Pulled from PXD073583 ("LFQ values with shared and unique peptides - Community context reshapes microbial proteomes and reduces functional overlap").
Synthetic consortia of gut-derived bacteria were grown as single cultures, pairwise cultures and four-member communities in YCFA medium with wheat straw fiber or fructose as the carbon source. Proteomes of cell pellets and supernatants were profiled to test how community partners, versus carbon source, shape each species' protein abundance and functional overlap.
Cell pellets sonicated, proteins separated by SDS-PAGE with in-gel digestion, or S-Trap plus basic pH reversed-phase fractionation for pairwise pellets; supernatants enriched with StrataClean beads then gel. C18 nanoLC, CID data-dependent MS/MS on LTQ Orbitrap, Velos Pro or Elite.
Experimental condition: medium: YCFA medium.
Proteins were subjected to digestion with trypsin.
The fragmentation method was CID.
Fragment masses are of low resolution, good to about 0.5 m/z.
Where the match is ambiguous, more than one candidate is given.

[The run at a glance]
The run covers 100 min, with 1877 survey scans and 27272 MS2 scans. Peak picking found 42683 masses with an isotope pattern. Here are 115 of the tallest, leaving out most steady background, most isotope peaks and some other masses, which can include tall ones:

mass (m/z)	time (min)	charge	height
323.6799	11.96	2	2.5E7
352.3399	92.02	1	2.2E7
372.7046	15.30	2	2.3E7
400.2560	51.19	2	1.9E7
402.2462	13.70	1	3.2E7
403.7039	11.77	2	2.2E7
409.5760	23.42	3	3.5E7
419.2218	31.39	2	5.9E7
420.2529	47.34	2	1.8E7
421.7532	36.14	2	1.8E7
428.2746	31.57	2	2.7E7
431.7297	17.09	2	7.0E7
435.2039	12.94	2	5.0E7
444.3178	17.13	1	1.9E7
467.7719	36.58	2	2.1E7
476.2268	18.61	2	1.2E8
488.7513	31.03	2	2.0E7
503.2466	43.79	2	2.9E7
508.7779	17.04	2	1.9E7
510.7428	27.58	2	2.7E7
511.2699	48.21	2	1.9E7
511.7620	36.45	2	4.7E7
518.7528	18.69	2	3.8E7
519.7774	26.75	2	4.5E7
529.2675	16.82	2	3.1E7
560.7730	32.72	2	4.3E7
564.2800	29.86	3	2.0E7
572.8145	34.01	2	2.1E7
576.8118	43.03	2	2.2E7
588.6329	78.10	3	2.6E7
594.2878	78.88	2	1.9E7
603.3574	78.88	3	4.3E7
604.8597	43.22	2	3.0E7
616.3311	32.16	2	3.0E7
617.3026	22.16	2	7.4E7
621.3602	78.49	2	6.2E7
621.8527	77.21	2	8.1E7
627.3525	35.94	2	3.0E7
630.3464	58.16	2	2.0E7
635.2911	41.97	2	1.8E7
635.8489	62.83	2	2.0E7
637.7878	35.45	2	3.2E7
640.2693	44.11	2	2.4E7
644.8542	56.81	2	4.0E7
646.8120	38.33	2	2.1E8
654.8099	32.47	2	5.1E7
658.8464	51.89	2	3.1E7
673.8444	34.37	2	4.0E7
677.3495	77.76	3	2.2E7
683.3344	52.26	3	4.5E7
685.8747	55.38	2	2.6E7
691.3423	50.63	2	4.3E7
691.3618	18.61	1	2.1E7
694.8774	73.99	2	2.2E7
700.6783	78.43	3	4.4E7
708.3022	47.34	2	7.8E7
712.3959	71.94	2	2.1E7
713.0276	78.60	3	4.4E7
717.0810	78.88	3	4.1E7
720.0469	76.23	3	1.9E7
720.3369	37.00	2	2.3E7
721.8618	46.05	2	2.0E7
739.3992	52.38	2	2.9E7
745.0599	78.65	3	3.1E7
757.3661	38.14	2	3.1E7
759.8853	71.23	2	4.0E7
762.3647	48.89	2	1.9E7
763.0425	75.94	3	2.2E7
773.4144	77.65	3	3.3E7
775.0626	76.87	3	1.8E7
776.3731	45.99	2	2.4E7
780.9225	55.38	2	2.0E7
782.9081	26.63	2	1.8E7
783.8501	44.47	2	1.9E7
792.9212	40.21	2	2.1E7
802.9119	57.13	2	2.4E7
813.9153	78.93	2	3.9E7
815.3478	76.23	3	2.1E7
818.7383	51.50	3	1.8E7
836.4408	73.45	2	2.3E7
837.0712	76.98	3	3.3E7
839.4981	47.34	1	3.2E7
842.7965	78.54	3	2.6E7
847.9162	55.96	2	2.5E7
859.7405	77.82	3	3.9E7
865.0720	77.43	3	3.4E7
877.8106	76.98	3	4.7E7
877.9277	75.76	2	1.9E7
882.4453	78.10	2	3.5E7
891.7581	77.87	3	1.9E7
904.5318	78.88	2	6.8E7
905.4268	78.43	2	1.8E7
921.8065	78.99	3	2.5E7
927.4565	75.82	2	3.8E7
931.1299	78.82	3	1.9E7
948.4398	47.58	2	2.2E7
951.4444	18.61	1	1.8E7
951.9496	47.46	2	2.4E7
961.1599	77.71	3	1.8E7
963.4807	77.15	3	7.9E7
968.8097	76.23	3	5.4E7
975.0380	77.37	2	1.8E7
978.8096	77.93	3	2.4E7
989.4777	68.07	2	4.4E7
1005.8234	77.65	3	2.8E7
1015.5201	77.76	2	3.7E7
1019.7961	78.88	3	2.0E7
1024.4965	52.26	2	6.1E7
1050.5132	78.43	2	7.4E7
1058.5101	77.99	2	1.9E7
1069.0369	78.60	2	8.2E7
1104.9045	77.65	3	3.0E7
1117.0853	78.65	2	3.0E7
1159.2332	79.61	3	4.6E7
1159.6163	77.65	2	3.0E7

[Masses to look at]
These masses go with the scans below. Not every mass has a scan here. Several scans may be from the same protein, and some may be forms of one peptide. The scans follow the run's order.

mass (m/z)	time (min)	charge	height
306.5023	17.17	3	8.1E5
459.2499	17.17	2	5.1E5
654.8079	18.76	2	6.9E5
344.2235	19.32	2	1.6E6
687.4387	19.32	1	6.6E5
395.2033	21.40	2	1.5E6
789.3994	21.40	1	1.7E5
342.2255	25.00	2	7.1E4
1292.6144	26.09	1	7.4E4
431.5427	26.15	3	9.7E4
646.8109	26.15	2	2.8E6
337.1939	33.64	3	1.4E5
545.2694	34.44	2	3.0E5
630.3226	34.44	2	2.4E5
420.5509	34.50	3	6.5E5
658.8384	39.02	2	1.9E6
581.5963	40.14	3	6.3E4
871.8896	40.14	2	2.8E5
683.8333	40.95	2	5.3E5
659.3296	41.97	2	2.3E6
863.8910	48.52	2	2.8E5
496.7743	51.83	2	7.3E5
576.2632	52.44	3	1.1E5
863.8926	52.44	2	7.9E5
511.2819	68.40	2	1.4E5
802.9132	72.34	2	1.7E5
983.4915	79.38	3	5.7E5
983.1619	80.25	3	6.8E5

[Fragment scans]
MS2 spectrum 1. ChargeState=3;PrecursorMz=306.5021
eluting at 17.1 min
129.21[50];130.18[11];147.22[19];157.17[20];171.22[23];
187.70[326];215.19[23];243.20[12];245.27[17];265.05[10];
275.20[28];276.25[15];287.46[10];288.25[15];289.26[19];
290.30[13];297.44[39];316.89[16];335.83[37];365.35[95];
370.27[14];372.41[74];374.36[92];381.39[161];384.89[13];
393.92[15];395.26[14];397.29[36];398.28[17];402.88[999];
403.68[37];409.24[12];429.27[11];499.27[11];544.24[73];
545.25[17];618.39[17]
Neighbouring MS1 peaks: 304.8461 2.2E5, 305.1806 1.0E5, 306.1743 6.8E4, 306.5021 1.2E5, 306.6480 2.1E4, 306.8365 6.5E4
First choice: LGEEDVKK (prob. 99%)
Source protein: Aspartate--tRNA ligase (aspS, A0A1M6BWM7, Butyrivibrio fibrisolvens)
Fragment assignments: 171.22 -> b2; 187.70 -> y3²⁺; 215.19 -> b4²⁺; 275.20 -> y2; 365.35 -> y6-H2O²⁺; 374.36 -> y3; 402.88 -> y7²⁺; 544.24 -> b5; 545.25 -> b5 iso1

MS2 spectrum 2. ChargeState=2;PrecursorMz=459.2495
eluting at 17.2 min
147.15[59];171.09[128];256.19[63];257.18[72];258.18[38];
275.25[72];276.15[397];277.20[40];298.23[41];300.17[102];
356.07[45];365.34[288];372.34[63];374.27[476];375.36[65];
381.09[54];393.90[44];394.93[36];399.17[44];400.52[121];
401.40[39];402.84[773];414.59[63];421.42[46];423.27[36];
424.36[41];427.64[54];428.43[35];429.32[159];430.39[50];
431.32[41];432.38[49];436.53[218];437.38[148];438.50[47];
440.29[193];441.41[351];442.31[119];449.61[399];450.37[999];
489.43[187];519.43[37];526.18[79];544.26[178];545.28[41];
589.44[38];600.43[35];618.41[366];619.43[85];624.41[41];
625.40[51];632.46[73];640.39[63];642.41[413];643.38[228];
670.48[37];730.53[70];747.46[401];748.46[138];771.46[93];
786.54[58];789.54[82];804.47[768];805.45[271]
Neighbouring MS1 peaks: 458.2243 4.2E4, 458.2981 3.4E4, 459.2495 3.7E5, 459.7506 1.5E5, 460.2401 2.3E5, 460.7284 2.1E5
The same neutral mass as scan 1, in a different charge state and at about the same time. Shared peaks include that scan's b2, b5, y2 and y7²⁺.
First choice: LGEEDVKK (prob. 99%)
Source protein: Aspartate--tRNA ligase (aspS, A0A1M6BWM7, Butyrivibrio fibrisolvens)
Fragment assignments: 147.15 -> y1; 171.09 -> b2; 275.25 -> y2; 300.17 -> b3; 365.34 -> y6-H2O²⁺; 374.27 -> y3 or y6²⁺; 402.84 -> y7²⁺; 429.32 -> b4; 430.39 -> b4 iso1; 450.37 -> parent-H2O²⁺; 489.43 -> y4; 526.18 -> b5-H2O; 544.26 -> b5; 545.28 -> b5 iso1; 600.43 -> y5-H2O; 618.41 -> y5; 619.43 -> y5 iso1; 625.40 -> b6-H2O; 643.38 -> b6; 747.46 -> y6; 748.46 -> y6 iso1; 771.46 -> b7; 786.54 -> y7-H2O; 804.47 -> y7; 805.45 -> y7 iso1

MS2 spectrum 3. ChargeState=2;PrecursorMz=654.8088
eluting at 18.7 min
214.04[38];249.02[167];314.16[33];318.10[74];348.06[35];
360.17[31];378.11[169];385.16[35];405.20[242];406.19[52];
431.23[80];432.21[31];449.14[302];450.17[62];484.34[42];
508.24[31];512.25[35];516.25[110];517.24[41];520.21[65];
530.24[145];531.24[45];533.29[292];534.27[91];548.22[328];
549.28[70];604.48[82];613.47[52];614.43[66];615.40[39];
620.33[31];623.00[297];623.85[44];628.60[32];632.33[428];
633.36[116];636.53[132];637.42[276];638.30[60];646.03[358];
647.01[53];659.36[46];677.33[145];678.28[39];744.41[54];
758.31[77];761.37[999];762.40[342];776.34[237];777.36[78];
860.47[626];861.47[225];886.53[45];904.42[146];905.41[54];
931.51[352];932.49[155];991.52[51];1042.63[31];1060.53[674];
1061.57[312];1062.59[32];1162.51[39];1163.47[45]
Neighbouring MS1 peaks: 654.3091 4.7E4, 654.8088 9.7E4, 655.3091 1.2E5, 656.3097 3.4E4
First choice: TM[Oxidation]EAVEVQSGNK (prob. 99%)
Source protein: Aspartate--tRNA ligase (aspS, A0A1M6BWM7, Butyrivibrio fibrisolvens)
Fragment assignments: 249.02 -> b2; 318.10 -> y3; 360.17 -> b3-H2O; 378.11 -> b3; 405.20 -> y4; 406.19 -> y4 iso1; 449.14 -> b4; 450.17 -> b4 iso1; 516.25 -> y5-NH3; 517.24 -> y5-NH3 iso1; 520.21 -> a5; 530.24 -> b5-H2O; 531.24 -> b5-H2O iso1; 533.29 -> y5; 534.27 -> y5 iso1; 548.22 -> b5; 549.28 -> b5 iso1; 604.48 -> y11²⁺; 632.33 -> y6; 633.36 -> y6 iso1; 646.03 -> parent-H2O²⁺; 659.36 -> b6-H2O; 677.33 -> b6; 678.28 -> b6 iso1; 744.41 -> y7-NH3; 758.31 -> b7-H2O; 761.37 -> y7; 762.40 -> y7 iso1; 776.34 -> b7; 777.36 -> b7 iso1; 860.47 -> y8; 861.47 -> y8 iso1; 886.53 -> b8-H2O; 904.42 -> b8; 905.41 -> b8 iso1; 931.51 -> y9; 932.49 -> y9 iso1; 991.52 -> b9; 1060.53 -> y10; 1061.57 -> y10 iso1; 1162.51 -> b11

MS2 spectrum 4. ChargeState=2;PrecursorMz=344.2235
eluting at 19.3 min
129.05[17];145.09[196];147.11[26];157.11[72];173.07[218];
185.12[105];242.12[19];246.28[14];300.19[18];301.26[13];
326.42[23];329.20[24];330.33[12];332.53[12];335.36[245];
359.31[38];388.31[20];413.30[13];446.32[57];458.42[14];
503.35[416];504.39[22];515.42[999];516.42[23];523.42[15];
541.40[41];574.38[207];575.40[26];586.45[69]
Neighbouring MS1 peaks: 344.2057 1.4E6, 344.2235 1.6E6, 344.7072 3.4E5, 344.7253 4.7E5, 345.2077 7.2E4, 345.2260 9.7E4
First choice: TAGVLVK (prob. 99%)
Source protein: Aspartate--tRNA ligase (aspS, A0A1M6BWM7, Butyrivibrio fibrisolvens)
Fragment assignments: 145.09 -> a2; 147.11 -> y1; 173.07 -> b2; 246.28 -> y2; 329.20 -> b4; 335.36 -> parent-H2O²⁺; 359.31 -> y3; 515.42 -> y5; 516.42 -> y5 iso1; 523.42 -> b6-H2O; 541.40 -> b6; 586.45 -> y6

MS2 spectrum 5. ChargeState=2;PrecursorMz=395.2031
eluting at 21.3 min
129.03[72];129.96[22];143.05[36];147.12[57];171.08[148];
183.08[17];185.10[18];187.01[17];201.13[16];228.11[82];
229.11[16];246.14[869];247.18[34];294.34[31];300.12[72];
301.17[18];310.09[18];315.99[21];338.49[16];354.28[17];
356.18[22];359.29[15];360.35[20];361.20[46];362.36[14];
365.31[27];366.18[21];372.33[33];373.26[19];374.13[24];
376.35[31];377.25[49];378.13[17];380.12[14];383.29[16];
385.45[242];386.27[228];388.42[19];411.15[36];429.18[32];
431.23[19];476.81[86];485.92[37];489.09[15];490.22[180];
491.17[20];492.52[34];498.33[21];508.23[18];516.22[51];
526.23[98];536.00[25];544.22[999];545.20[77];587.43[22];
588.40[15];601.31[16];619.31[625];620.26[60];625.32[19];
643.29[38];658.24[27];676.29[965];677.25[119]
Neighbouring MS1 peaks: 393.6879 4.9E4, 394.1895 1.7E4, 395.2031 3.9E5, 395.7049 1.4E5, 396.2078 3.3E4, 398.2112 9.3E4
Against scan 2, this peptide measures about 128.09 Da lighter. Recurring here: that scan's b2, b3, b4, b5, b6 and y1. Shifted by that mass: scan 2's y4 to 361.20 (y3 here), y5 to 490.22 (y4 here), y6 to 619.31 (y5 here), y7 to 676.29 (y6 here).
First choice: LGEEDVK (prob. 99%)
Source protein: Aspartate--tRNA ligase (aspS, A0A1M6BWM7, Butyrivibrio fibrisolvens)
Fragment assignments: 129.03 -> y1-H2O; 143.05 -> a2; 147.12 -> y1; 171.08 -> b2; 228.11 -> y2-H2O; 246.14 -> y2; 300.12 -> b3; 361.20 -> y3; 362.36 -> y3 iso1; 411.15 -> b4-H2O; 429.18 -> b4; 490.22 -> y4; 491.17 -> y4 iso1; 516.22 -> a5; 526.23 -> b5-H2O; 544.22 -> b5; 545.20 -> b5 iso1; 619.31 -> y5; 620.26 -> y5 iso1; 643.29 -> b6; 658.24 -> y6-H2O; 676.29 -> y6; 677.25 -> y6 iso1

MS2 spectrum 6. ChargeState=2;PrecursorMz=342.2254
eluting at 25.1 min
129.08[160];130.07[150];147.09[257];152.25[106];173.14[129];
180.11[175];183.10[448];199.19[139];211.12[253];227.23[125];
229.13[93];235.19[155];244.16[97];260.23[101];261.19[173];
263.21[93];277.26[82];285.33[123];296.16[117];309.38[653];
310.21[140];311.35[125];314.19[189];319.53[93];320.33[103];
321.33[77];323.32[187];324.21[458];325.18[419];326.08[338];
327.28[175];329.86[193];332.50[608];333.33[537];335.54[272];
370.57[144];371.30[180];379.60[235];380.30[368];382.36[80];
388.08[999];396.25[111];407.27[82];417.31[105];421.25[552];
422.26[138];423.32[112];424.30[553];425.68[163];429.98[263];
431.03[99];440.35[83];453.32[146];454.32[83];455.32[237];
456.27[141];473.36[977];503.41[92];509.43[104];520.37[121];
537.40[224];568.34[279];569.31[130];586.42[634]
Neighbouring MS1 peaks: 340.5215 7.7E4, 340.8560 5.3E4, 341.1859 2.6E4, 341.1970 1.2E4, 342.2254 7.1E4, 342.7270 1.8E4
First choice: unknown

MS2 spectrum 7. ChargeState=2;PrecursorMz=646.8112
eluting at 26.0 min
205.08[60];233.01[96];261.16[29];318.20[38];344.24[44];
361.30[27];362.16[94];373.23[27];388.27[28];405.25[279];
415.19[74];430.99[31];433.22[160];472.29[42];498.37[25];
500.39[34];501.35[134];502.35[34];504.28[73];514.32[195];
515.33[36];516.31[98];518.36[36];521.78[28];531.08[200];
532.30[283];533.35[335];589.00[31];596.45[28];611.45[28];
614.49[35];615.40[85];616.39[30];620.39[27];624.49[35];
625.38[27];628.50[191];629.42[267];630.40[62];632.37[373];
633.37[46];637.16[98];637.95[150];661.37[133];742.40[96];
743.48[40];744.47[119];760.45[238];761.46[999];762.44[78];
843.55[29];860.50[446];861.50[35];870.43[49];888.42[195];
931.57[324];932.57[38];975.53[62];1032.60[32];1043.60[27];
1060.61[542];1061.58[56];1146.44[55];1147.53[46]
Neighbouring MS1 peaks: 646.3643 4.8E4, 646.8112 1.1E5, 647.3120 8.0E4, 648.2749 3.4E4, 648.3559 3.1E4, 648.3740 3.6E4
Against scan 3, this peptide measures about 16.00 Da lighter. Shared peaks include scan 3's y3, y4, y5, y6, y7, y8, y9 and y10. Shifted by that mass: that scan's b2 to 233.01, b3 to 362.16, b4 to 433.22, b5 to 532.30, b6 to 661.37.
First choice: TMEAVEVQSGNK (prob. 99%)
Source protein: Aspartate--tRNA ligase (aspS, A0A1M6BWM7, Butyrivibrio fibrisolvens)
Fragment assignments: 205.08 -> a2; 233.01 -> b2; 261.16 -> y2; 318.20 -> y3; 344.24 -> b3-H2O; 362.16 -> b3; 388.27 -> y4-NH3; 405.25 -> y4; 415.19 -> b4-H2O; 433.22 -> b4; 504.28 -> a5; 514.32 -> b5-H2O; 516.31 -> y5-NH3; 531.08 -> y10²⁺; 532.30 -> b5; 533.35 -> y5; 596.45 -> y11²⁺; 615.40 -> y6-NH3; 616.39 -> y6-NH3 iso1; 632.37 -> y6; 637.95 -> parent-H2O²⁺; 661.37 -> b6; 742.40 -> b7-H2O; 744.47 -> y7-NH3; 760.45 -> b7; 761.46 -> y7; 762.44 -> y7 iso1; 843.55 -> y8-NH3; 860.50 -> y8; 861.50 -> y8 iso1; 870.43 -> b8-H2O; 888.42 -> b8; 931.57 -> y9; 932.57 -> y9 iso1; 975.53 -> b9; 1032.60 -> b10; 1043.60 -> y10-NH3; 1060.61 -> y10; 1061.58 -> y10 iso1; 1146.44 -> b11; 1147.53 -> b11 iso1

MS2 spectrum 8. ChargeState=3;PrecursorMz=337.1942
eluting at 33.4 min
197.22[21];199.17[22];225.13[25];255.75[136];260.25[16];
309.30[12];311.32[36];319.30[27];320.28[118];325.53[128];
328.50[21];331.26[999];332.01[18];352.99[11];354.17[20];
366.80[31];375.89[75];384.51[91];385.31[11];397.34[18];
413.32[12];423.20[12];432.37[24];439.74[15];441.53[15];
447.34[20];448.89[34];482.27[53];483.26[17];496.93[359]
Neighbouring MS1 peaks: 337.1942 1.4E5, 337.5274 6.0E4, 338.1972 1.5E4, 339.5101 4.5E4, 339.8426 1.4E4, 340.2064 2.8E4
First choice: QLEELHIK (prob. 99%)
Source protein: Aspartate--tRNA ligase (aspS, A0A1M6BWM7, Butyrivibrio fibrisolvens)
Fragment assignments: 199.17 -> y3²⁺; 225.13 -> b2-NH3; 255.75 -> y4²⁺; 320.28 -> y5²⁺; 331.26 -> parent-H2O³⁺; 384.51 -> y6²⁺; 482.27 -> b4-H2O; 483.26 -> b4-H2O iso1

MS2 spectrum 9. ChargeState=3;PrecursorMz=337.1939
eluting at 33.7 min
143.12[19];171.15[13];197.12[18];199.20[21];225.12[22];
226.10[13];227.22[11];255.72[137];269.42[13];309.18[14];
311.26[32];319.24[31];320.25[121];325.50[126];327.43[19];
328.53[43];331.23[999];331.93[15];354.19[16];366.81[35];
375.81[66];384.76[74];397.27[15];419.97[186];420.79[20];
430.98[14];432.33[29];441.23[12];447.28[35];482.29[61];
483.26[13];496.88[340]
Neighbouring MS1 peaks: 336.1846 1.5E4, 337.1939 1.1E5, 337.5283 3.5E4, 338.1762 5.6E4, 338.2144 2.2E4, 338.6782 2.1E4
The same precursor as scan 8 and at about the same time. Shared peaks include that scan's y3²⁺, y4²⁺, y5²⁺ and y6²⁺.
First choice: QLEELHIK (prob. 99%)
Source protein: Aspartate--tRNA ligase (aspS, A0A1M6BWM7, Butyrivibrio fibrisolvens)
Fragment assignments: 199.20 -> y3²⁺; 225.12 -> b2-NH3; 255.72 -> y4²⁺; 320.25 -> y5²⁺; 331.23 -> parent-H2O³⁺; 384.76 -> y6²⁺; 482.29 -> b4-H2O; 483.26 -> b4-H2O iso1

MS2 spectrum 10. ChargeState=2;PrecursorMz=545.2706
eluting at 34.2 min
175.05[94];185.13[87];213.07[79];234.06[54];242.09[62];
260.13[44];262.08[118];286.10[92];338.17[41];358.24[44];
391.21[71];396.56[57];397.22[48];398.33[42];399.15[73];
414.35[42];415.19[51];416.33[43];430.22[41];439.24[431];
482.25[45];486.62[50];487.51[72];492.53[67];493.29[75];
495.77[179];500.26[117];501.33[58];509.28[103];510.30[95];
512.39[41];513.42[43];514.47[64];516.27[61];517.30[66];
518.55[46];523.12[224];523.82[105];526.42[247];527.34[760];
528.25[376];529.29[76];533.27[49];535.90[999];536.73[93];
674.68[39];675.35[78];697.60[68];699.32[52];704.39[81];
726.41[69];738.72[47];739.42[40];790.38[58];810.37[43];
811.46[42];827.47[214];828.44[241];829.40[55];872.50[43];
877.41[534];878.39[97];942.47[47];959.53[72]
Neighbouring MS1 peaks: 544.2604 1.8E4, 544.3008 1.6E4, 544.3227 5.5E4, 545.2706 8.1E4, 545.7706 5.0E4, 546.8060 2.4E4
First choice: VISDFHESR (prob. 99%)
Source protein: Aspartate--tRNA ligase (aspS, A0A1M6BWM7, Butyrivibrio fibrisolvens)
Fragment assignments: 175.05 -> y1; 185.13 -> a2; 213.07 -> b2; 262.08 -> y2; 338.17 -> y5²⁺; 391.21 -> y3; 397.22 -> b4-H2O; 415.19 -> b4; 439.24 -> y7²⁺; 495.77 -> y8²⁺; 528.25 -> y4; 529.29 -> y4 iso1; 535.90 -> parent-H2O²⁺; 675.35 -> y5; 699.32 -> b6; 790.38 -> y6; 810.37 -> b7-H2O; 828.44 -> b7; 829.40 -> b7 iso1; 877.41 -> y7; 878.39 -> y7 iso1

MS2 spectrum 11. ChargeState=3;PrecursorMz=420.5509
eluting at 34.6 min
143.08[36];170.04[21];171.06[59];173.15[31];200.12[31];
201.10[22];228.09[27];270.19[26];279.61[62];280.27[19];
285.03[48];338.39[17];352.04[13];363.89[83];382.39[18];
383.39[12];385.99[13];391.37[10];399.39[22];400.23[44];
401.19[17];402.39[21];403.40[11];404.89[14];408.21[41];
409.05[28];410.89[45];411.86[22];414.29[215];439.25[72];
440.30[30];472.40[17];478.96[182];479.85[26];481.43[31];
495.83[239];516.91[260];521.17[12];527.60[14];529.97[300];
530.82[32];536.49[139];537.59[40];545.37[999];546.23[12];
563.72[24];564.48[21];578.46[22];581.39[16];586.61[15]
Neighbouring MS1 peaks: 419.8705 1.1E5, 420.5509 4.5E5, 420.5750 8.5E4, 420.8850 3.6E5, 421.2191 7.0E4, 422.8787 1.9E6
First choice: AVVISDFHESR (prob. 95%)
Source protein: Aspartate--tRNA ligase (aspS, A0A1M6BWM7, Butyrivibrio fibrisolvens)
Fragment assignments: 143.08 -> a2; 171.06 -> b2; 270.19 -> b3; 363.89 -> y9³⁺; 439.25 -> y7²⁺; 495.83 -> y8²⁺; 536.49 -> y9-H2O²⁺; 545.37 -> y9²⁺

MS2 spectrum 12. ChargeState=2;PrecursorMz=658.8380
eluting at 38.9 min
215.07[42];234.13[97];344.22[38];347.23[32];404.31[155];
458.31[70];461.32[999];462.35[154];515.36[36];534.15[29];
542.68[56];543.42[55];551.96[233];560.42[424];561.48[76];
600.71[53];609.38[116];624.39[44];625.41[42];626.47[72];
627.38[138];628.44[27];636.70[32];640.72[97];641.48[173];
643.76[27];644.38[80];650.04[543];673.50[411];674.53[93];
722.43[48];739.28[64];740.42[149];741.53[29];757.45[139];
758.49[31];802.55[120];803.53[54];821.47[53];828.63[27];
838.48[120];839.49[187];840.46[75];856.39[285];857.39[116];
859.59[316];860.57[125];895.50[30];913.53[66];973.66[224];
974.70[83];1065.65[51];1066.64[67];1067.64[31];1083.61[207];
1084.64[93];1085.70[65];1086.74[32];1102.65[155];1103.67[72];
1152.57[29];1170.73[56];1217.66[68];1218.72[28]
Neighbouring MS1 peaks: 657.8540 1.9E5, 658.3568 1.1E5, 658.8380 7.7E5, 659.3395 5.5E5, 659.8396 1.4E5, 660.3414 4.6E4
First choice: VDENGELVGGISK (prob. 99%)
Source protein: Aspartate--tRNA ligase (aspS, A0A1M6BWM7, Butyrivibrio fibrisolvens)
Fragment assignments: 215.07 -> b2; 234.13 -> y2; 344.22 -> b3; 347.23 -> y3; 404.31 -> y4; 458.31 -> b4; 461.32 -> y5; 462.35 -> y5 iso1; 515.36 -> b5; 543.42 -> y6-NH3; 551.96 -> y11²⁺; 560.42 -> y6; 561.48 -> y6 iso1; 609.38 -> y12²⁺; 627.38 -> b6-NH3; 628.44 -> b6-NH3 iso1; 644.38 -> b6; 650.04 -> parent-H2O²⁺; 673.50 -> y7; 674.53 -> y7 iso1; 740.42 -> b7-NH3; 741.53 -> b7-NH3 iso1; 757.45 -> b7; 758.49 -> b7 iso1; 802.55 -> y8; 803.53 -> y8 iso1; 838.48 -> b8-H2O; 839.49 -> b8-NH3; 840.46 -> b8-NH3 iso1; 856.39 -> b8; 857.39 -> b8 iso1; 859.59 -> y9; 860.57 -> y9 iso1; 895.50 -> b9-H2O; 913.53 -> b9; 973.66 -> y10; 974.70 -> y10 iso1; 1065.65 -> b11-H2O; 1066.64 -> b11-NH3; 1067.64 -> b11-NH3 iso1; 1083.61 -> b11; 1102.65 -> y11; 1103.67 -> y11 iso1; 1152.57 -> b12-H2O; 1170.73 -> b12; 1217.66 -> y12; 1218.72 -> y12 iso1

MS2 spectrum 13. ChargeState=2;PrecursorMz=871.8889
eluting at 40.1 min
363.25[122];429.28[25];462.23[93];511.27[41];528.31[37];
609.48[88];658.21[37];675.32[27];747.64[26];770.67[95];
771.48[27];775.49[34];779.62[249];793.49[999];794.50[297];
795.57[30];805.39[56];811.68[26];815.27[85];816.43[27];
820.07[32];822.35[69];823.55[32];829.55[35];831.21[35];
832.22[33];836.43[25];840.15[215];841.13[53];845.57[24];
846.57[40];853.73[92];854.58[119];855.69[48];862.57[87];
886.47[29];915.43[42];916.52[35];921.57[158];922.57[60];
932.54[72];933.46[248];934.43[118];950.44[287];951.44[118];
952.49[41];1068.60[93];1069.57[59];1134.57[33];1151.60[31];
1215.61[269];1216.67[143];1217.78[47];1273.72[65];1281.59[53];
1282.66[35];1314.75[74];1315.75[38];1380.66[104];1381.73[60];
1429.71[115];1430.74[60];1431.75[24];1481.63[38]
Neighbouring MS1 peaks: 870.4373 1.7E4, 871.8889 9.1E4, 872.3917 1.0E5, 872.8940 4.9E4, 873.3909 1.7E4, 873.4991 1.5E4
First choice: NAQDVM[Oxidation]M[Oxidation]GAPSFVTDK (prob. 99%)
Source protein: Aspartate--tRNA ligase (aspS, A0A1M6BWM7, Butyrivibrio fibrisolvens)
Fragment assignments: 363.25 -> y3; 429.28 -> b4; 462.23 -> y4; 511.27 -> b5-NH3; 528.31 -> b5; 609.48 -> y5; 675.32 -> b6; 775.49 -> y7-H2O; 779.62 -> y14²⁺; 793.49 -> y7; 794.50 -> y7 iso1; 805.39 -> b7-NH3; 815.27 -> y15²⁺; 822.35 -> b7; 823.55 -> b7 iso1; 846.57 -> y8-H2O; 921.57 -> y9; 922.57 -> y9 iso1; 932.54 -> b9-H2O; 933.46 -> b9-NH3; 934.43 -> b9-NH3 iso1; 950.44 -> b9; 951.44 -> b9 iso1; 1068.60 -> y10; 1069.57 -> y10 iso1; 1134.57 -> b11; 1215.61 -> y11; 1216.67 -> y11 iso1; 1281.59 -> b12; 1282.66 -> b12 iso1; 1314.75 -> y12; 1315.75 -> y12 iso1; 1380.66 -> b13; 1381.73 -> b13 iso1; 1429.71 -> y13; 1430.74 -> y13 iso1; 1481.63 -> b14

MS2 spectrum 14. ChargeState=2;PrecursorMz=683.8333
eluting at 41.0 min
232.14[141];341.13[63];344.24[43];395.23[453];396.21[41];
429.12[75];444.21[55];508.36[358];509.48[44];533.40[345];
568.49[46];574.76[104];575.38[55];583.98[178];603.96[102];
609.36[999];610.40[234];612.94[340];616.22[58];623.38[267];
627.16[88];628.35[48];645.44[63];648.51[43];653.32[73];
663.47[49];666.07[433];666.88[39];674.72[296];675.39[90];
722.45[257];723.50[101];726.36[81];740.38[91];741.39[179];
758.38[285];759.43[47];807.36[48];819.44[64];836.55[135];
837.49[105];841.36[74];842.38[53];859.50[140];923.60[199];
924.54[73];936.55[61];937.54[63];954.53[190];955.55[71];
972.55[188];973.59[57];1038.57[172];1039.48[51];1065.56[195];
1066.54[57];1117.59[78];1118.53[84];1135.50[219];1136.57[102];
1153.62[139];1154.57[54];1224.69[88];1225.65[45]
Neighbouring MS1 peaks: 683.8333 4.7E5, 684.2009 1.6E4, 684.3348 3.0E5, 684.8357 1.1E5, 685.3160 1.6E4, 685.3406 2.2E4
First choice: AAADDSNITLYGR (prob. 99%)
Source protein: HAD-superfamily phosphatase, subfamily IIIC/FkbH-like domain-containing protein (SAMN02745229_01334, A0A1M5XUT7, Butyrivibrio fibrisolvens)
Fragment assignments: 232.14 -> y2; 395.23 -> y3; 396.21 -> y3 iso1; 444.21 -> b5; 508.36 -> y4; 509.48 -> y4 iso1; 603.96 -> y11-H2O²⁺; 609.36 -> y5; 610.40 -> y5 iso1; 612.94 -> y11²⁺; 645.44 -> b7; 648.51 -> y12²⁺; 674.72 -> parent-H2O²⁺; 722.45 -> y6; 723.50 -> y6 iso1; 740.38 -> b8-H2O; 741.39 -> b8-NH3; 758.38 -> b8; 759.43 -> b8 iso1; 819.44 -> y7-NH3; 836.55 -> y7; 841.36 -> b9-H2O; 859.50 -> b9; 923.60 -> y8; 924.54 -> y8 iso1; 954.53 -> b10-H2O; 972.55 -> b10; 973.59 -> b10 iso1; 1038.57 -> y9; 1039.48 -> y9 iso1; 1117.59 -> b11-H2O; 1118.53 -> b11-NH3; 1135.50 -> b11; 1153.62 -> y10; 1154.57 -> y10 iso1; 1224.69 -> y11; 1225.65 -> y11 iso1

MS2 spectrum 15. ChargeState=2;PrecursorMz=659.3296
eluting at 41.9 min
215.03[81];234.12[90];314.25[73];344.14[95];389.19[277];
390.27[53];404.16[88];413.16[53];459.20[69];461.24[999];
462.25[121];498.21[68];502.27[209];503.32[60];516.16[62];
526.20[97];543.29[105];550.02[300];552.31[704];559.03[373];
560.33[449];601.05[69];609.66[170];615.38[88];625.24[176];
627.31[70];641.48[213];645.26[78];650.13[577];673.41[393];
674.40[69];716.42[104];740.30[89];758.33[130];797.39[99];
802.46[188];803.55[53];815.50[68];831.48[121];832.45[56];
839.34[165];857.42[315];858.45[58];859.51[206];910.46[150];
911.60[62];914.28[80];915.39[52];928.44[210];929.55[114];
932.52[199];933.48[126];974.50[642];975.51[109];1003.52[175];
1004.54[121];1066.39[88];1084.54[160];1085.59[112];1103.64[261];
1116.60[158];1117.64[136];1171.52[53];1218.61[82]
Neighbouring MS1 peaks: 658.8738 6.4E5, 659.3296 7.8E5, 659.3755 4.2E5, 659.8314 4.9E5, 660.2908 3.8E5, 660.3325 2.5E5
Against scan 12, this peptide measures about 0.98 Da heavier. The peaks in common include that scan's y2, y4, y5, y6, y7, y8, y9 and y11²⁺.
First choice: VDEN[Deamidated]GELVGGISK (prob. 99%)
Source protein: Aspartate--tRNA ligase (aspS, A0A1M6BWM7, Butyrivibrio fibrisolvens)
Fragment assignments: 215.03 -> b2; 234.12 -> y2; 344.14 -> b3; 404.16 -> y4; 459.20 -> b4; 461.24 -> y5; 462.25 -> y5 iso1; 498.21 -> b5-H2O; 516.16 -> b5; 543.29 -> y6-NH3 or y11-H2O²⁺; 552.31 -> y11²⁺; 560.33 -> y6; 627.31 -> b6-H2O; 645.26 -> b6; 650.13 -> parent-H2O²⁺; 673.41 -> y7; 674.40 -> y7 iso1; 740.30 -> b7-H2O; 758.33 -> b7; 802.46 -> y8; 803.55 -> y8 iso1; 839.34 -> b8-H2O; 857.42 -> b8; 858.45 -> b8 iso1; 859.51 -> y9; 914.28 -> b9; 915.39 -> b9 iso1; 974.50 -> y10; 975.51 -> y10 iso1; 1084.54 -> b11; 1103.64 -> y11; 1171.52 -> b12; 1218.61 -> y12

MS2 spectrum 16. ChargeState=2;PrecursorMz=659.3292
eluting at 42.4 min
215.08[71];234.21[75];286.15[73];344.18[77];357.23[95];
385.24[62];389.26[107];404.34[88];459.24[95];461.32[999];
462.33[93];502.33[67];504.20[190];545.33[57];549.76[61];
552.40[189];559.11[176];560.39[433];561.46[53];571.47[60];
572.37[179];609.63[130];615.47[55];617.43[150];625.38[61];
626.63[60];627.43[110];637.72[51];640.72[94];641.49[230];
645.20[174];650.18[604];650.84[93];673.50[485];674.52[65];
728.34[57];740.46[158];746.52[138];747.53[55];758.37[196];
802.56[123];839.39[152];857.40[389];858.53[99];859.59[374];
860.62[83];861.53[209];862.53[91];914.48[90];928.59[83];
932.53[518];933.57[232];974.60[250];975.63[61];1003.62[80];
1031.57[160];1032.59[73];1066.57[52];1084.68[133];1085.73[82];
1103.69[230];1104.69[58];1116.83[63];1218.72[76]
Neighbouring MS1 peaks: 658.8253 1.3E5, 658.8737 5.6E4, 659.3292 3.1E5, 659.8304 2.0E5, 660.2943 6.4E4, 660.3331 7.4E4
The same precursor as scan 15 and at about the same time. The peaks in common include scan 15's y6, y7, y8, y9, y10, y11, y11²⁺ and y12.
First choice: VDEN[Deamidated]GELVGGISK (prob. 99%)
Source protein: Aspartate--tRNA ligase (aspS, A0A1M6BWM7, Butyrivibrio fibrisolvens)
Fragment assignments: 215.08 -> b2; 234.21 -> y2; 344.18 -> b3; 404.34 -> y4; 459.24 -> b4; 461.32 -> y5; 462.33 -> y5 iso1; 552.40 -> y11²⁺; 560.39 -> y6; 561.46 -> y6 iso1; 645.20 -> b6; 650.18 -> parent-H2O²⁺; 673.50 -> y7; 674.52 -> y7 iso1; 740.46 -> b7-H2O; 758.37 -> b7; 802.56 -> y8; 839.39 -> b8-H2O; 857.40 -> b8; 858.53 -> b8 iso1; 859.59 -> y9; 860.62 -> y9 iso1; 914.48 -> b9; 974.60 -> y10; 975.63 -> y10 iso1; 1066.57 -> b11-H2O; 1084.68 -> b11; 1085.73 -> b11 iso1; 1103.69 -> y11; 1104.69 -> y11 iso1; 1218.72 -> y12

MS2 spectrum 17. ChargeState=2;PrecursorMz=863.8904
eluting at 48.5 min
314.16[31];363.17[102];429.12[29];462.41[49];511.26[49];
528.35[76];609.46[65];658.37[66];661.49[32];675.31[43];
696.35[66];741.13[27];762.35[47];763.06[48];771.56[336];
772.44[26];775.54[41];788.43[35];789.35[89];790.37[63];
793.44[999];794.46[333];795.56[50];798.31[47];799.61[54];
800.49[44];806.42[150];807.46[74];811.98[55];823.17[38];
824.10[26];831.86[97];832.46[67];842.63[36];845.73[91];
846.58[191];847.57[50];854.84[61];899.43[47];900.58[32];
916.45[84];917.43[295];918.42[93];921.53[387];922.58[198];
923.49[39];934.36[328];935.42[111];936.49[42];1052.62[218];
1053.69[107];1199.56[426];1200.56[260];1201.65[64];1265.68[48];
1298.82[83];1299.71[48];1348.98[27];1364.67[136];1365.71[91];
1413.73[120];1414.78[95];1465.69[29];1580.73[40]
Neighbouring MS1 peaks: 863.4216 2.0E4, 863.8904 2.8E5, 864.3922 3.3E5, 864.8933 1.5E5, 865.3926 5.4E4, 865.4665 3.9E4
Against scan 13, the neutral mass is about 16.00 Da lighter. Shared peaks include that scan's b4, b5, b6, y3, y4, y5, y7 and y9. Shifted by that mass: that scan's b7 to 806.42, b9 to 934.36, b12 to 1265.68, b13 to 1364.67, b14 to 1465.69.
First choice: NAQDVM[Oxidation]MGAPSFVTDK (prob. 99%)
Source protein: Aspartate--tRNA ligase (aspS, A0A1M6BWM7, Butyrivibrio fibrisolvens)
Fragment assignments: 314.16 -> b3; 363.17 -> y3; 429.12 -> b4; 462.41 -> y4; 511.26 -> b5-NH3; 528.35 -> b5; 609.46 -> y5; 658.37 -> b6-NH3; 675.31 -> b6; 696.35 -> y6; 771.56 -> y14²⁺; 775.54 -> y7-H2O; 788.43 -> b7-H2O; 789.35 -> b7-NH3; 793.44 -> y7; 794.46 -> y7 iso1; 806.42 -> b7; 807.46 -> b7 iso1; 846.58 -> y8-H2O; 916.45 -> b9-H2O; 917.43 -> b9-NH3; 918.42 -> b9-NH3 iso1; 921.53 -> y9; 922.58 -> y9 iso1; 934.36 -> b9; 935.42 -> b9 iso1; 1052.62 -> y10; 1053.69 -> y10 iso1; 1199.56 -> y11; 1200.56 -> y11 iso1; 1265.68 -> b12; 1298.82 -> y12; 1299.71 -> y12 iso1; 1364.67 -> b13; 1365.71 -> b13 iso1; 1413.73 -> y13; 1414.78 -> y13 iso1; 1465.69 -> b14; 1580.73 -> b15

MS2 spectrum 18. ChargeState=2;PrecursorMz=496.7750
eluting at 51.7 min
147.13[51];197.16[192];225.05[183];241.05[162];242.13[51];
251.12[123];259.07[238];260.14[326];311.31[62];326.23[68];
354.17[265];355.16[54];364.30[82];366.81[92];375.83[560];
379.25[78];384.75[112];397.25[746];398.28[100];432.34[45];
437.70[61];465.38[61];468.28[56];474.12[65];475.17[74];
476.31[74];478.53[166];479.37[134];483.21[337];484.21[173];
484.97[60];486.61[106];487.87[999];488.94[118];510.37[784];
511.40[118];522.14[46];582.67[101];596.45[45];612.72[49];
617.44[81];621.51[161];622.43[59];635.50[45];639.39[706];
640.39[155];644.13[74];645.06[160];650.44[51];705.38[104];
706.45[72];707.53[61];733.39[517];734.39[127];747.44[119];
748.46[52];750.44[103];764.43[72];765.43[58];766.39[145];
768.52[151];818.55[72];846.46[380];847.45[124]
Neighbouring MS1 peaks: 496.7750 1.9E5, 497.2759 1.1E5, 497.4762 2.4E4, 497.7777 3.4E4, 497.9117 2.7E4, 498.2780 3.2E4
First choice: [Gln->pyro-Glu]-QLEELHIK (prob. 99%)
Source protein: Aspartate--tRNA ligase (aspS, A0A1M6BWM7, Butyrivibrio fibrisolvens)
Fragment assignments: 147.13 -> y1; 197.16 -> a2; 225.05 -> b2; 260.14 -> y2; 326.23 -> a3; 354.17 -> b3; 355.16 -> b3 iso1; 375.83 -> y6-H2O²⁺; 379.25 -> y3-H2O; 384.75 -> y6²⁺; 397.25 -> y3; 398.28 -> y3 iso1; 483.21 -> b4; 487.87 -> parent-H2O²⁺; 510.37 -> y4; 511.40 -> y4 iso1; 596.45 -> b5; 639.39 -> y5; 640.39 -> y5 iso1; 705.38 -> a6; 733.39 -> b6; 734.39 -> b6 iso1; 750.44 -> y6-H2O; 768.52 -> y6; 846.46 -> b7; 847.45 -> b7 iso1

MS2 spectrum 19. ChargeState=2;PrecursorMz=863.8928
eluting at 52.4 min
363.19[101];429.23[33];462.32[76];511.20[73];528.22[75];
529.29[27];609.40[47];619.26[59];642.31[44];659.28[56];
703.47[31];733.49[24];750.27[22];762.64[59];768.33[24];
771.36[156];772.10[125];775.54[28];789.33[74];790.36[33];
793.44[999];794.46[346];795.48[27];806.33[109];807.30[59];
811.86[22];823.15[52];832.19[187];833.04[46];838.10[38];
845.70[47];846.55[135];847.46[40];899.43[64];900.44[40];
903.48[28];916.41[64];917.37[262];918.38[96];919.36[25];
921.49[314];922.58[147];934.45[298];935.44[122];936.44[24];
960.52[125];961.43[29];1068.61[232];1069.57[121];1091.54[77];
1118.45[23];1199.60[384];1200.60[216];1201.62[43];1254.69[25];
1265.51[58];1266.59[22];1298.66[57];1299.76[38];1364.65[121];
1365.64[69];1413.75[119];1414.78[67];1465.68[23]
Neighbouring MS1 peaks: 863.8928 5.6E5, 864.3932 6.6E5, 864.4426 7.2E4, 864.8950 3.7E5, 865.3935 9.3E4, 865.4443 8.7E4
Same precursor as scan 17, but 4 min later. A modification may sit on another residue here, which would move the fragments between the two sites. The peaks in common include scan 17's y4, y5, y7, y9, y11, y12, y13 and y14²⁺.
First choice: NAQDVMM[Oxidation]GAPSFVTDK (prob. 99%)
Source protein: Aspartate--tRNA ligase (aspS, A0A1M6BWM7, Butyrivibrio fibrisolvens)
Fragment assignments: 363.19 -> y3; 429.23 -> b4; 462.32 -> y4; 511.20 -> b5-NH3; 528.22 -> b5; 529.29 -> b5 iso1; 609.40 -> y5; 642.31 -> b6-NH3; 659.28 -> b6; 771.36 -> y14²⁺; 775.54 -> y7-H2O; 789.33 -> b7-NH3; 790.36 -> b7-NH3 iso1; 793.44 -> y7; 794.46 -> y7 iso1; 806.33 -> b7; 807.30 -> b7 iso1; 903.48 -> y9-H2O; 916.41 -> b9-H2O; 917.37 -> b9-NH3; 918.38 -> b9-NH3 iso1; 921.49 -> y9; 922.58 -> y9 iso1; 934.45 -> b9; 935.44 -> b9 iso1; 1068.61 -> y10; 1069.57 -> y10 iso1; 1118.45 -> b11; 1199.60 -> y11; 1200.60 -> y11 iso1; 1265.51 -> b12; 1266.59 -> b12 iso1; 1298.66 -> y12; 1299.76 -> y12 iso1; 1364.65 -> b13; 1365.64 -> b13 iso1; 1413.75 -> y13; 1414.78 -> y13 iso1; 1465.68 -> b14

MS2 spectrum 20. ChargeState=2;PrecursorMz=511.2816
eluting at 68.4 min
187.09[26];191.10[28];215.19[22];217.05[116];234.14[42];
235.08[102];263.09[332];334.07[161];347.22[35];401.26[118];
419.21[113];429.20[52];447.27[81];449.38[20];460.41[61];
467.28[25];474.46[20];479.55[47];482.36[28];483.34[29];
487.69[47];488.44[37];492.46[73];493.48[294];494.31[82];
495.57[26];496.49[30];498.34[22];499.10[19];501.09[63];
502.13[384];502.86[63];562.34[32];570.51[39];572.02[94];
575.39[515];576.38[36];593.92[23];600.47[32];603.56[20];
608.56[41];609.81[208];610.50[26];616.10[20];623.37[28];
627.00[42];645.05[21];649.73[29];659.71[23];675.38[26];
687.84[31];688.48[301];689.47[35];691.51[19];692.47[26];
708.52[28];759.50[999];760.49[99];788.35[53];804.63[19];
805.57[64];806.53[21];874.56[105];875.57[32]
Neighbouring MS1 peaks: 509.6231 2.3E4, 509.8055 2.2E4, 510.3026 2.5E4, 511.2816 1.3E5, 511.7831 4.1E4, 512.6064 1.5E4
First choice: FDAIDLLSK (prob. 99%)
Source protein: Sucrose phosphorylase (SAMN02745229_01878, A0A1M5Z0U6, Butyrivibrio fibrisolvens)
Fragment assignments: 234.14 -> y2; 235.08 -> a2; 263.09 -> b2; 334.07 -> b3; 347.22 -> y3; 447.27 -> b4; 460.41 -> y4; 502.13 -> parent-H2O²⁺; 562.34 -> b5; 575.39 -> y5; 576.38 -> y5 iso1; 675.38 -> b6; 688.48 -> y6; 689.47 -> y6 iso1; 759.50 -> y7; 760.49 -> y7 iso1; 874.56 -> y8

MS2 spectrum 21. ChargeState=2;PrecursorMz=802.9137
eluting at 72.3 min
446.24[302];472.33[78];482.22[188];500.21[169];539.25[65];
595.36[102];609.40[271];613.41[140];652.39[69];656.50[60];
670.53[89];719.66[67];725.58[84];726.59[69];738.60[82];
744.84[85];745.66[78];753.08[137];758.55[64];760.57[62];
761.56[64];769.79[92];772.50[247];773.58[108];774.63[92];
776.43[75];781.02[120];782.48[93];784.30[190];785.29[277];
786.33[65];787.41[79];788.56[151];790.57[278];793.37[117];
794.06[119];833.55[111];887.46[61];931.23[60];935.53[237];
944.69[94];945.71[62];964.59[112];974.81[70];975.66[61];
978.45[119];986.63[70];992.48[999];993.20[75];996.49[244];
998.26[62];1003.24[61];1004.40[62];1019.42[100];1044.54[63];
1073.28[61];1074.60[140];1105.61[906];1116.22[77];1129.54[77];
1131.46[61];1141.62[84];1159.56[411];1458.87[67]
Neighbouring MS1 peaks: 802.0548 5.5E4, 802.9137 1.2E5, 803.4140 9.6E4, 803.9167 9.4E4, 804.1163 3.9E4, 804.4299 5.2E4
First choice: GIDTIIGYYYPTTK (prob. 99%)
Source protein: HAD-superfamily phosphatase, subfamily IIIC/FkbH-like domain-containing protein (SAMN02745229_01334, A0A1M5XUT7, Butyrivibrio fibrisolvens)
Fragment assignments: 446.24 -> y4; 472.33 -> a5; 482.22 -> b5-H2O; 500.21 -> b5; 595.36 -> b6-H2O; 609.40 -> y5; 613.41 -> b6; 652.39 -> b7-H2O; 670.53 -> b7; 772.50 -> y6; 773.58 -> y6 iso1; 794.06 -> parent-H2O²⁺; 833.55 -> b8; 935.53 -> y7; 978.45 -> b9-H2O; 992.48 -> y8; 996.49 -> b9; 1105.61 -> y9; 1141.62 -> b10-H2O; 1159.56 -> b10; 1458.87 -> b13

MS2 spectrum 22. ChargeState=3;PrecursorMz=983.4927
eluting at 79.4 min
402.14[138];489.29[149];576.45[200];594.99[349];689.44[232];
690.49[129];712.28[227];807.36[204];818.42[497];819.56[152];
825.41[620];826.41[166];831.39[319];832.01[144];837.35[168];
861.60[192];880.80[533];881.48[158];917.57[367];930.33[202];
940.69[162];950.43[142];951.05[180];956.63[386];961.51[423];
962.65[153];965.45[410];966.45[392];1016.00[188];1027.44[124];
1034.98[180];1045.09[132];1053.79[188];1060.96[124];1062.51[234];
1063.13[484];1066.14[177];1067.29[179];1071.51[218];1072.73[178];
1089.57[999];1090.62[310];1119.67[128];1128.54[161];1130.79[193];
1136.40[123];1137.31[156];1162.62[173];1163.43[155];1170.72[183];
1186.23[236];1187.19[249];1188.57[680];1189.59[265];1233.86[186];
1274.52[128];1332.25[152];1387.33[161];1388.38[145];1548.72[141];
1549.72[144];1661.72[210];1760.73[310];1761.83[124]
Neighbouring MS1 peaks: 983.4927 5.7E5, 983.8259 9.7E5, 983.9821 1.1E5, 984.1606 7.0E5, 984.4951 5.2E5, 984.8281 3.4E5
First choice: GEVDPLTIMADQYDLVVN[Deamidated]GVELSSGAVR (prob. 95%)
Source protein: Aspartate--tRNA ligase (aspS, A0A1M6BWM7, Butyrivibrio fibrisolvens)
Fragment assignments: 402.14 -> y4; 489.29 -> y5; 594.99 -> y12²⁺; 689.44 -> y7; 690.49 -> y7 iso1; 712.28 -> b7; 807.36 -> b8-H2O; 818.42 -> y8; 819.56 -> y8 iso1; 825.41 -> b8; 826.41 -> b8 iso1; 831.39 -> b15²⁺; 880.80 -> b16²⁺; 917.57 -> y9; 930.33 -> b17²⁺; 961.51 -> y18²⁺; 1027.44 -> b10; 1062.51 -> y20²⁺; 1066.14 -> b20²⁺; 1071.51 -> y11-H2O; 1089.57 -> y11; 1090.62 -> y11 iso1; 1130.79 -> b21²⁺; 1187.19 -> b22²⁺; 1188.57 -> y12; 1189.59 -> y12 iso1; 1274.52 -> y24²⁺ or b24²⁺; 1332.25 -> y25²⁺; 1548.72 -> b14; 1549.72 -> b14 iso1; 1661.72 -> b15; 1760.73 -> b16; 1761.83 -> b16 iso1

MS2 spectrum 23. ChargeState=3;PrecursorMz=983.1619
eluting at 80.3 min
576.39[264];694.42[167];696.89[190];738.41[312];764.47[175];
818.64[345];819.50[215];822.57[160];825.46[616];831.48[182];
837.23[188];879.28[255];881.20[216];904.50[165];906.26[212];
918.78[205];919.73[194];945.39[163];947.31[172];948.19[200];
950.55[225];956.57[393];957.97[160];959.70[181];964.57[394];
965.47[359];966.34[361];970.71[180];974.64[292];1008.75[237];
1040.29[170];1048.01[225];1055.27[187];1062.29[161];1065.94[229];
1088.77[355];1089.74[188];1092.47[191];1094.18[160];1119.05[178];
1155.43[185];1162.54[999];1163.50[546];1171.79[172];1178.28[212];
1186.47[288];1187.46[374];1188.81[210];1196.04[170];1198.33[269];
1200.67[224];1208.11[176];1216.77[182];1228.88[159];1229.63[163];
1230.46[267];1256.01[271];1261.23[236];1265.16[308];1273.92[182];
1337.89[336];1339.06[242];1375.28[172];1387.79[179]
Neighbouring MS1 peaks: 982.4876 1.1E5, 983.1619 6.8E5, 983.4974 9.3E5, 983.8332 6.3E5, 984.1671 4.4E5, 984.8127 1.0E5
Relative to scan 22, this peptide measures about 0.99 Da lighter. The peaks in common include that scan's b8, b15²⁺, b16²⁺, b20²⁺, y8 and y20²⁺.
First choice: GEVDPLTIMADQYDLVVNGVELSSGAVR (prob. 90%)
Source protein: Aspartate--tRNA ligase (aspS, A0A1M6BWM7, Butyrivibrio fibrisolvens)
Fragment assignments: 576.39 -> y6; 694.42 -> b7-H2O; 818.64 -> y8; 819.50 -> y8 iso1; 825.46 -> b8; 831.48 -> b15²⁺; 881.20 -> b16²⁺; 956.57 -> b9; 974.64 -> y10; 1062.29 -> y20²⁺; 1065.94 -> b20²⁺; 1088.77 -> y11; 1089.74 -> y11 iso1; 1119.05 -> y21²⁺; 1230.46 -> b23²⁺; 1273.92 -> b24²⁺; 1337.89 -> b26²⁺

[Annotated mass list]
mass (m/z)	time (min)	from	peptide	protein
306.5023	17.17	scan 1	LGEEDVKK	aspS
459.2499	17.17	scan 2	LGEEDVKK	aspS
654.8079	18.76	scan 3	TM[Oxidation]EAVEVQSGNK	aspS
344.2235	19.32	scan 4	TAGVLVK	aspS
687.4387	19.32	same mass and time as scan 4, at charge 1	TAGVLVK	aspS
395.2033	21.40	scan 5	LGEEDVK	aspS
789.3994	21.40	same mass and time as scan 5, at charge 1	LGEEDVK	aspS
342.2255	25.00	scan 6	unknown	-
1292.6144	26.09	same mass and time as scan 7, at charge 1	TMEAVEVQSGNK	aspS
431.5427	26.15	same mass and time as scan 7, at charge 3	TMEAVEVQSGNK	aspS
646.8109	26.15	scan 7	TMEAVEVQSGNK	aspS
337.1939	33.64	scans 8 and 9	QLEELHIK	aspS
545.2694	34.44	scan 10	VISDFHESR	aspS
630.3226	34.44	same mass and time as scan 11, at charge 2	AVVISDFHESR	aspS
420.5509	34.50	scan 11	AVVISDFHESR	aspS
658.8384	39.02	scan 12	VDENGELVGGISK	aspS
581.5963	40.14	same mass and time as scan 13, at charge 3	NAQDVM[Oxidation]M[Oxidation]GAPSFVTDK	aspS
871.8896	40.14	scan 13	NAQDVM[Oxidation]M[Oxidation]GAPSFVTDK	aspS
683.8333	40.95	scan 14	AAADDSNITLYGR	HAD-superfamily phosphatase, subfamily IIIC/FkbH-like domain-containing protein (A0A1M5XUT7)
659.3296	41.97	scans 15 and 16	VDEN[Deamidated]GELVGGISK	aspS
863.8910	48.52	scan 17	NAQDVM[Oxidation]MGAPSFVTDK	aspS
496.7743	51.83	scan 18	[Gln->pyro-Glu]-QLEELHIK	aspS
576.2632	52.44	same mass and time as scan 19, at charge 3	NAQDVMM[Oxidation]GAPSFVTDK	aspS
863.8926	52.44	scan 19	NAQDVMM[Oxidation]GAPSFVTDK	aspS
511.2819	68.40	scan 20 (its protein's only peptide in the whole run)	FDAIDLLSK	Sucrose phosphorylase (A0A1M5Z0U6) (rests on one peptide)
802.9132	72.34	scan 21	GIDTIIGYYYPTTK	HAD-superfamily phosphatase, subfamily IIIC/FkbH-like domain-containing protein (A0A1M5XUT7)
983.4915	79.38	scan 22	GEVDPLTIMADQYDLVVN[Deamidated]GVELSSGAVR	aspS
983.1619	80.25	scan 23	GEVDPLTIMADQYDLVVNGVELSSGAVR	aspS

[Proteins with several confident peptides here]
- Scans 1, 2, 3, 4, 5, 7, 8, 9, 10, 11, 12, 13, 15, 16, 17, 18, 19, 22 and 23: 10 peptides of Aspartate--tRNA ligase (aspS, A0A1M6BWM7, Butyrivibrio fibrisolvens). These scans cover residues 321-331, 337-348, 354-366, 400-406, 464-491, 507-514 and 561-584 of its 591 residues.
- Scans 14 and 21: 2 peptides of HAD-superfamily phosphatase, subfamily IIIC/FkbH-like domain-containing protein (SAMN02745229_01334, A0A1M5XUT7, Butyrivibrio fibrisolvens). These scans cover residues 468-480 and 535-548 of its 596 residues.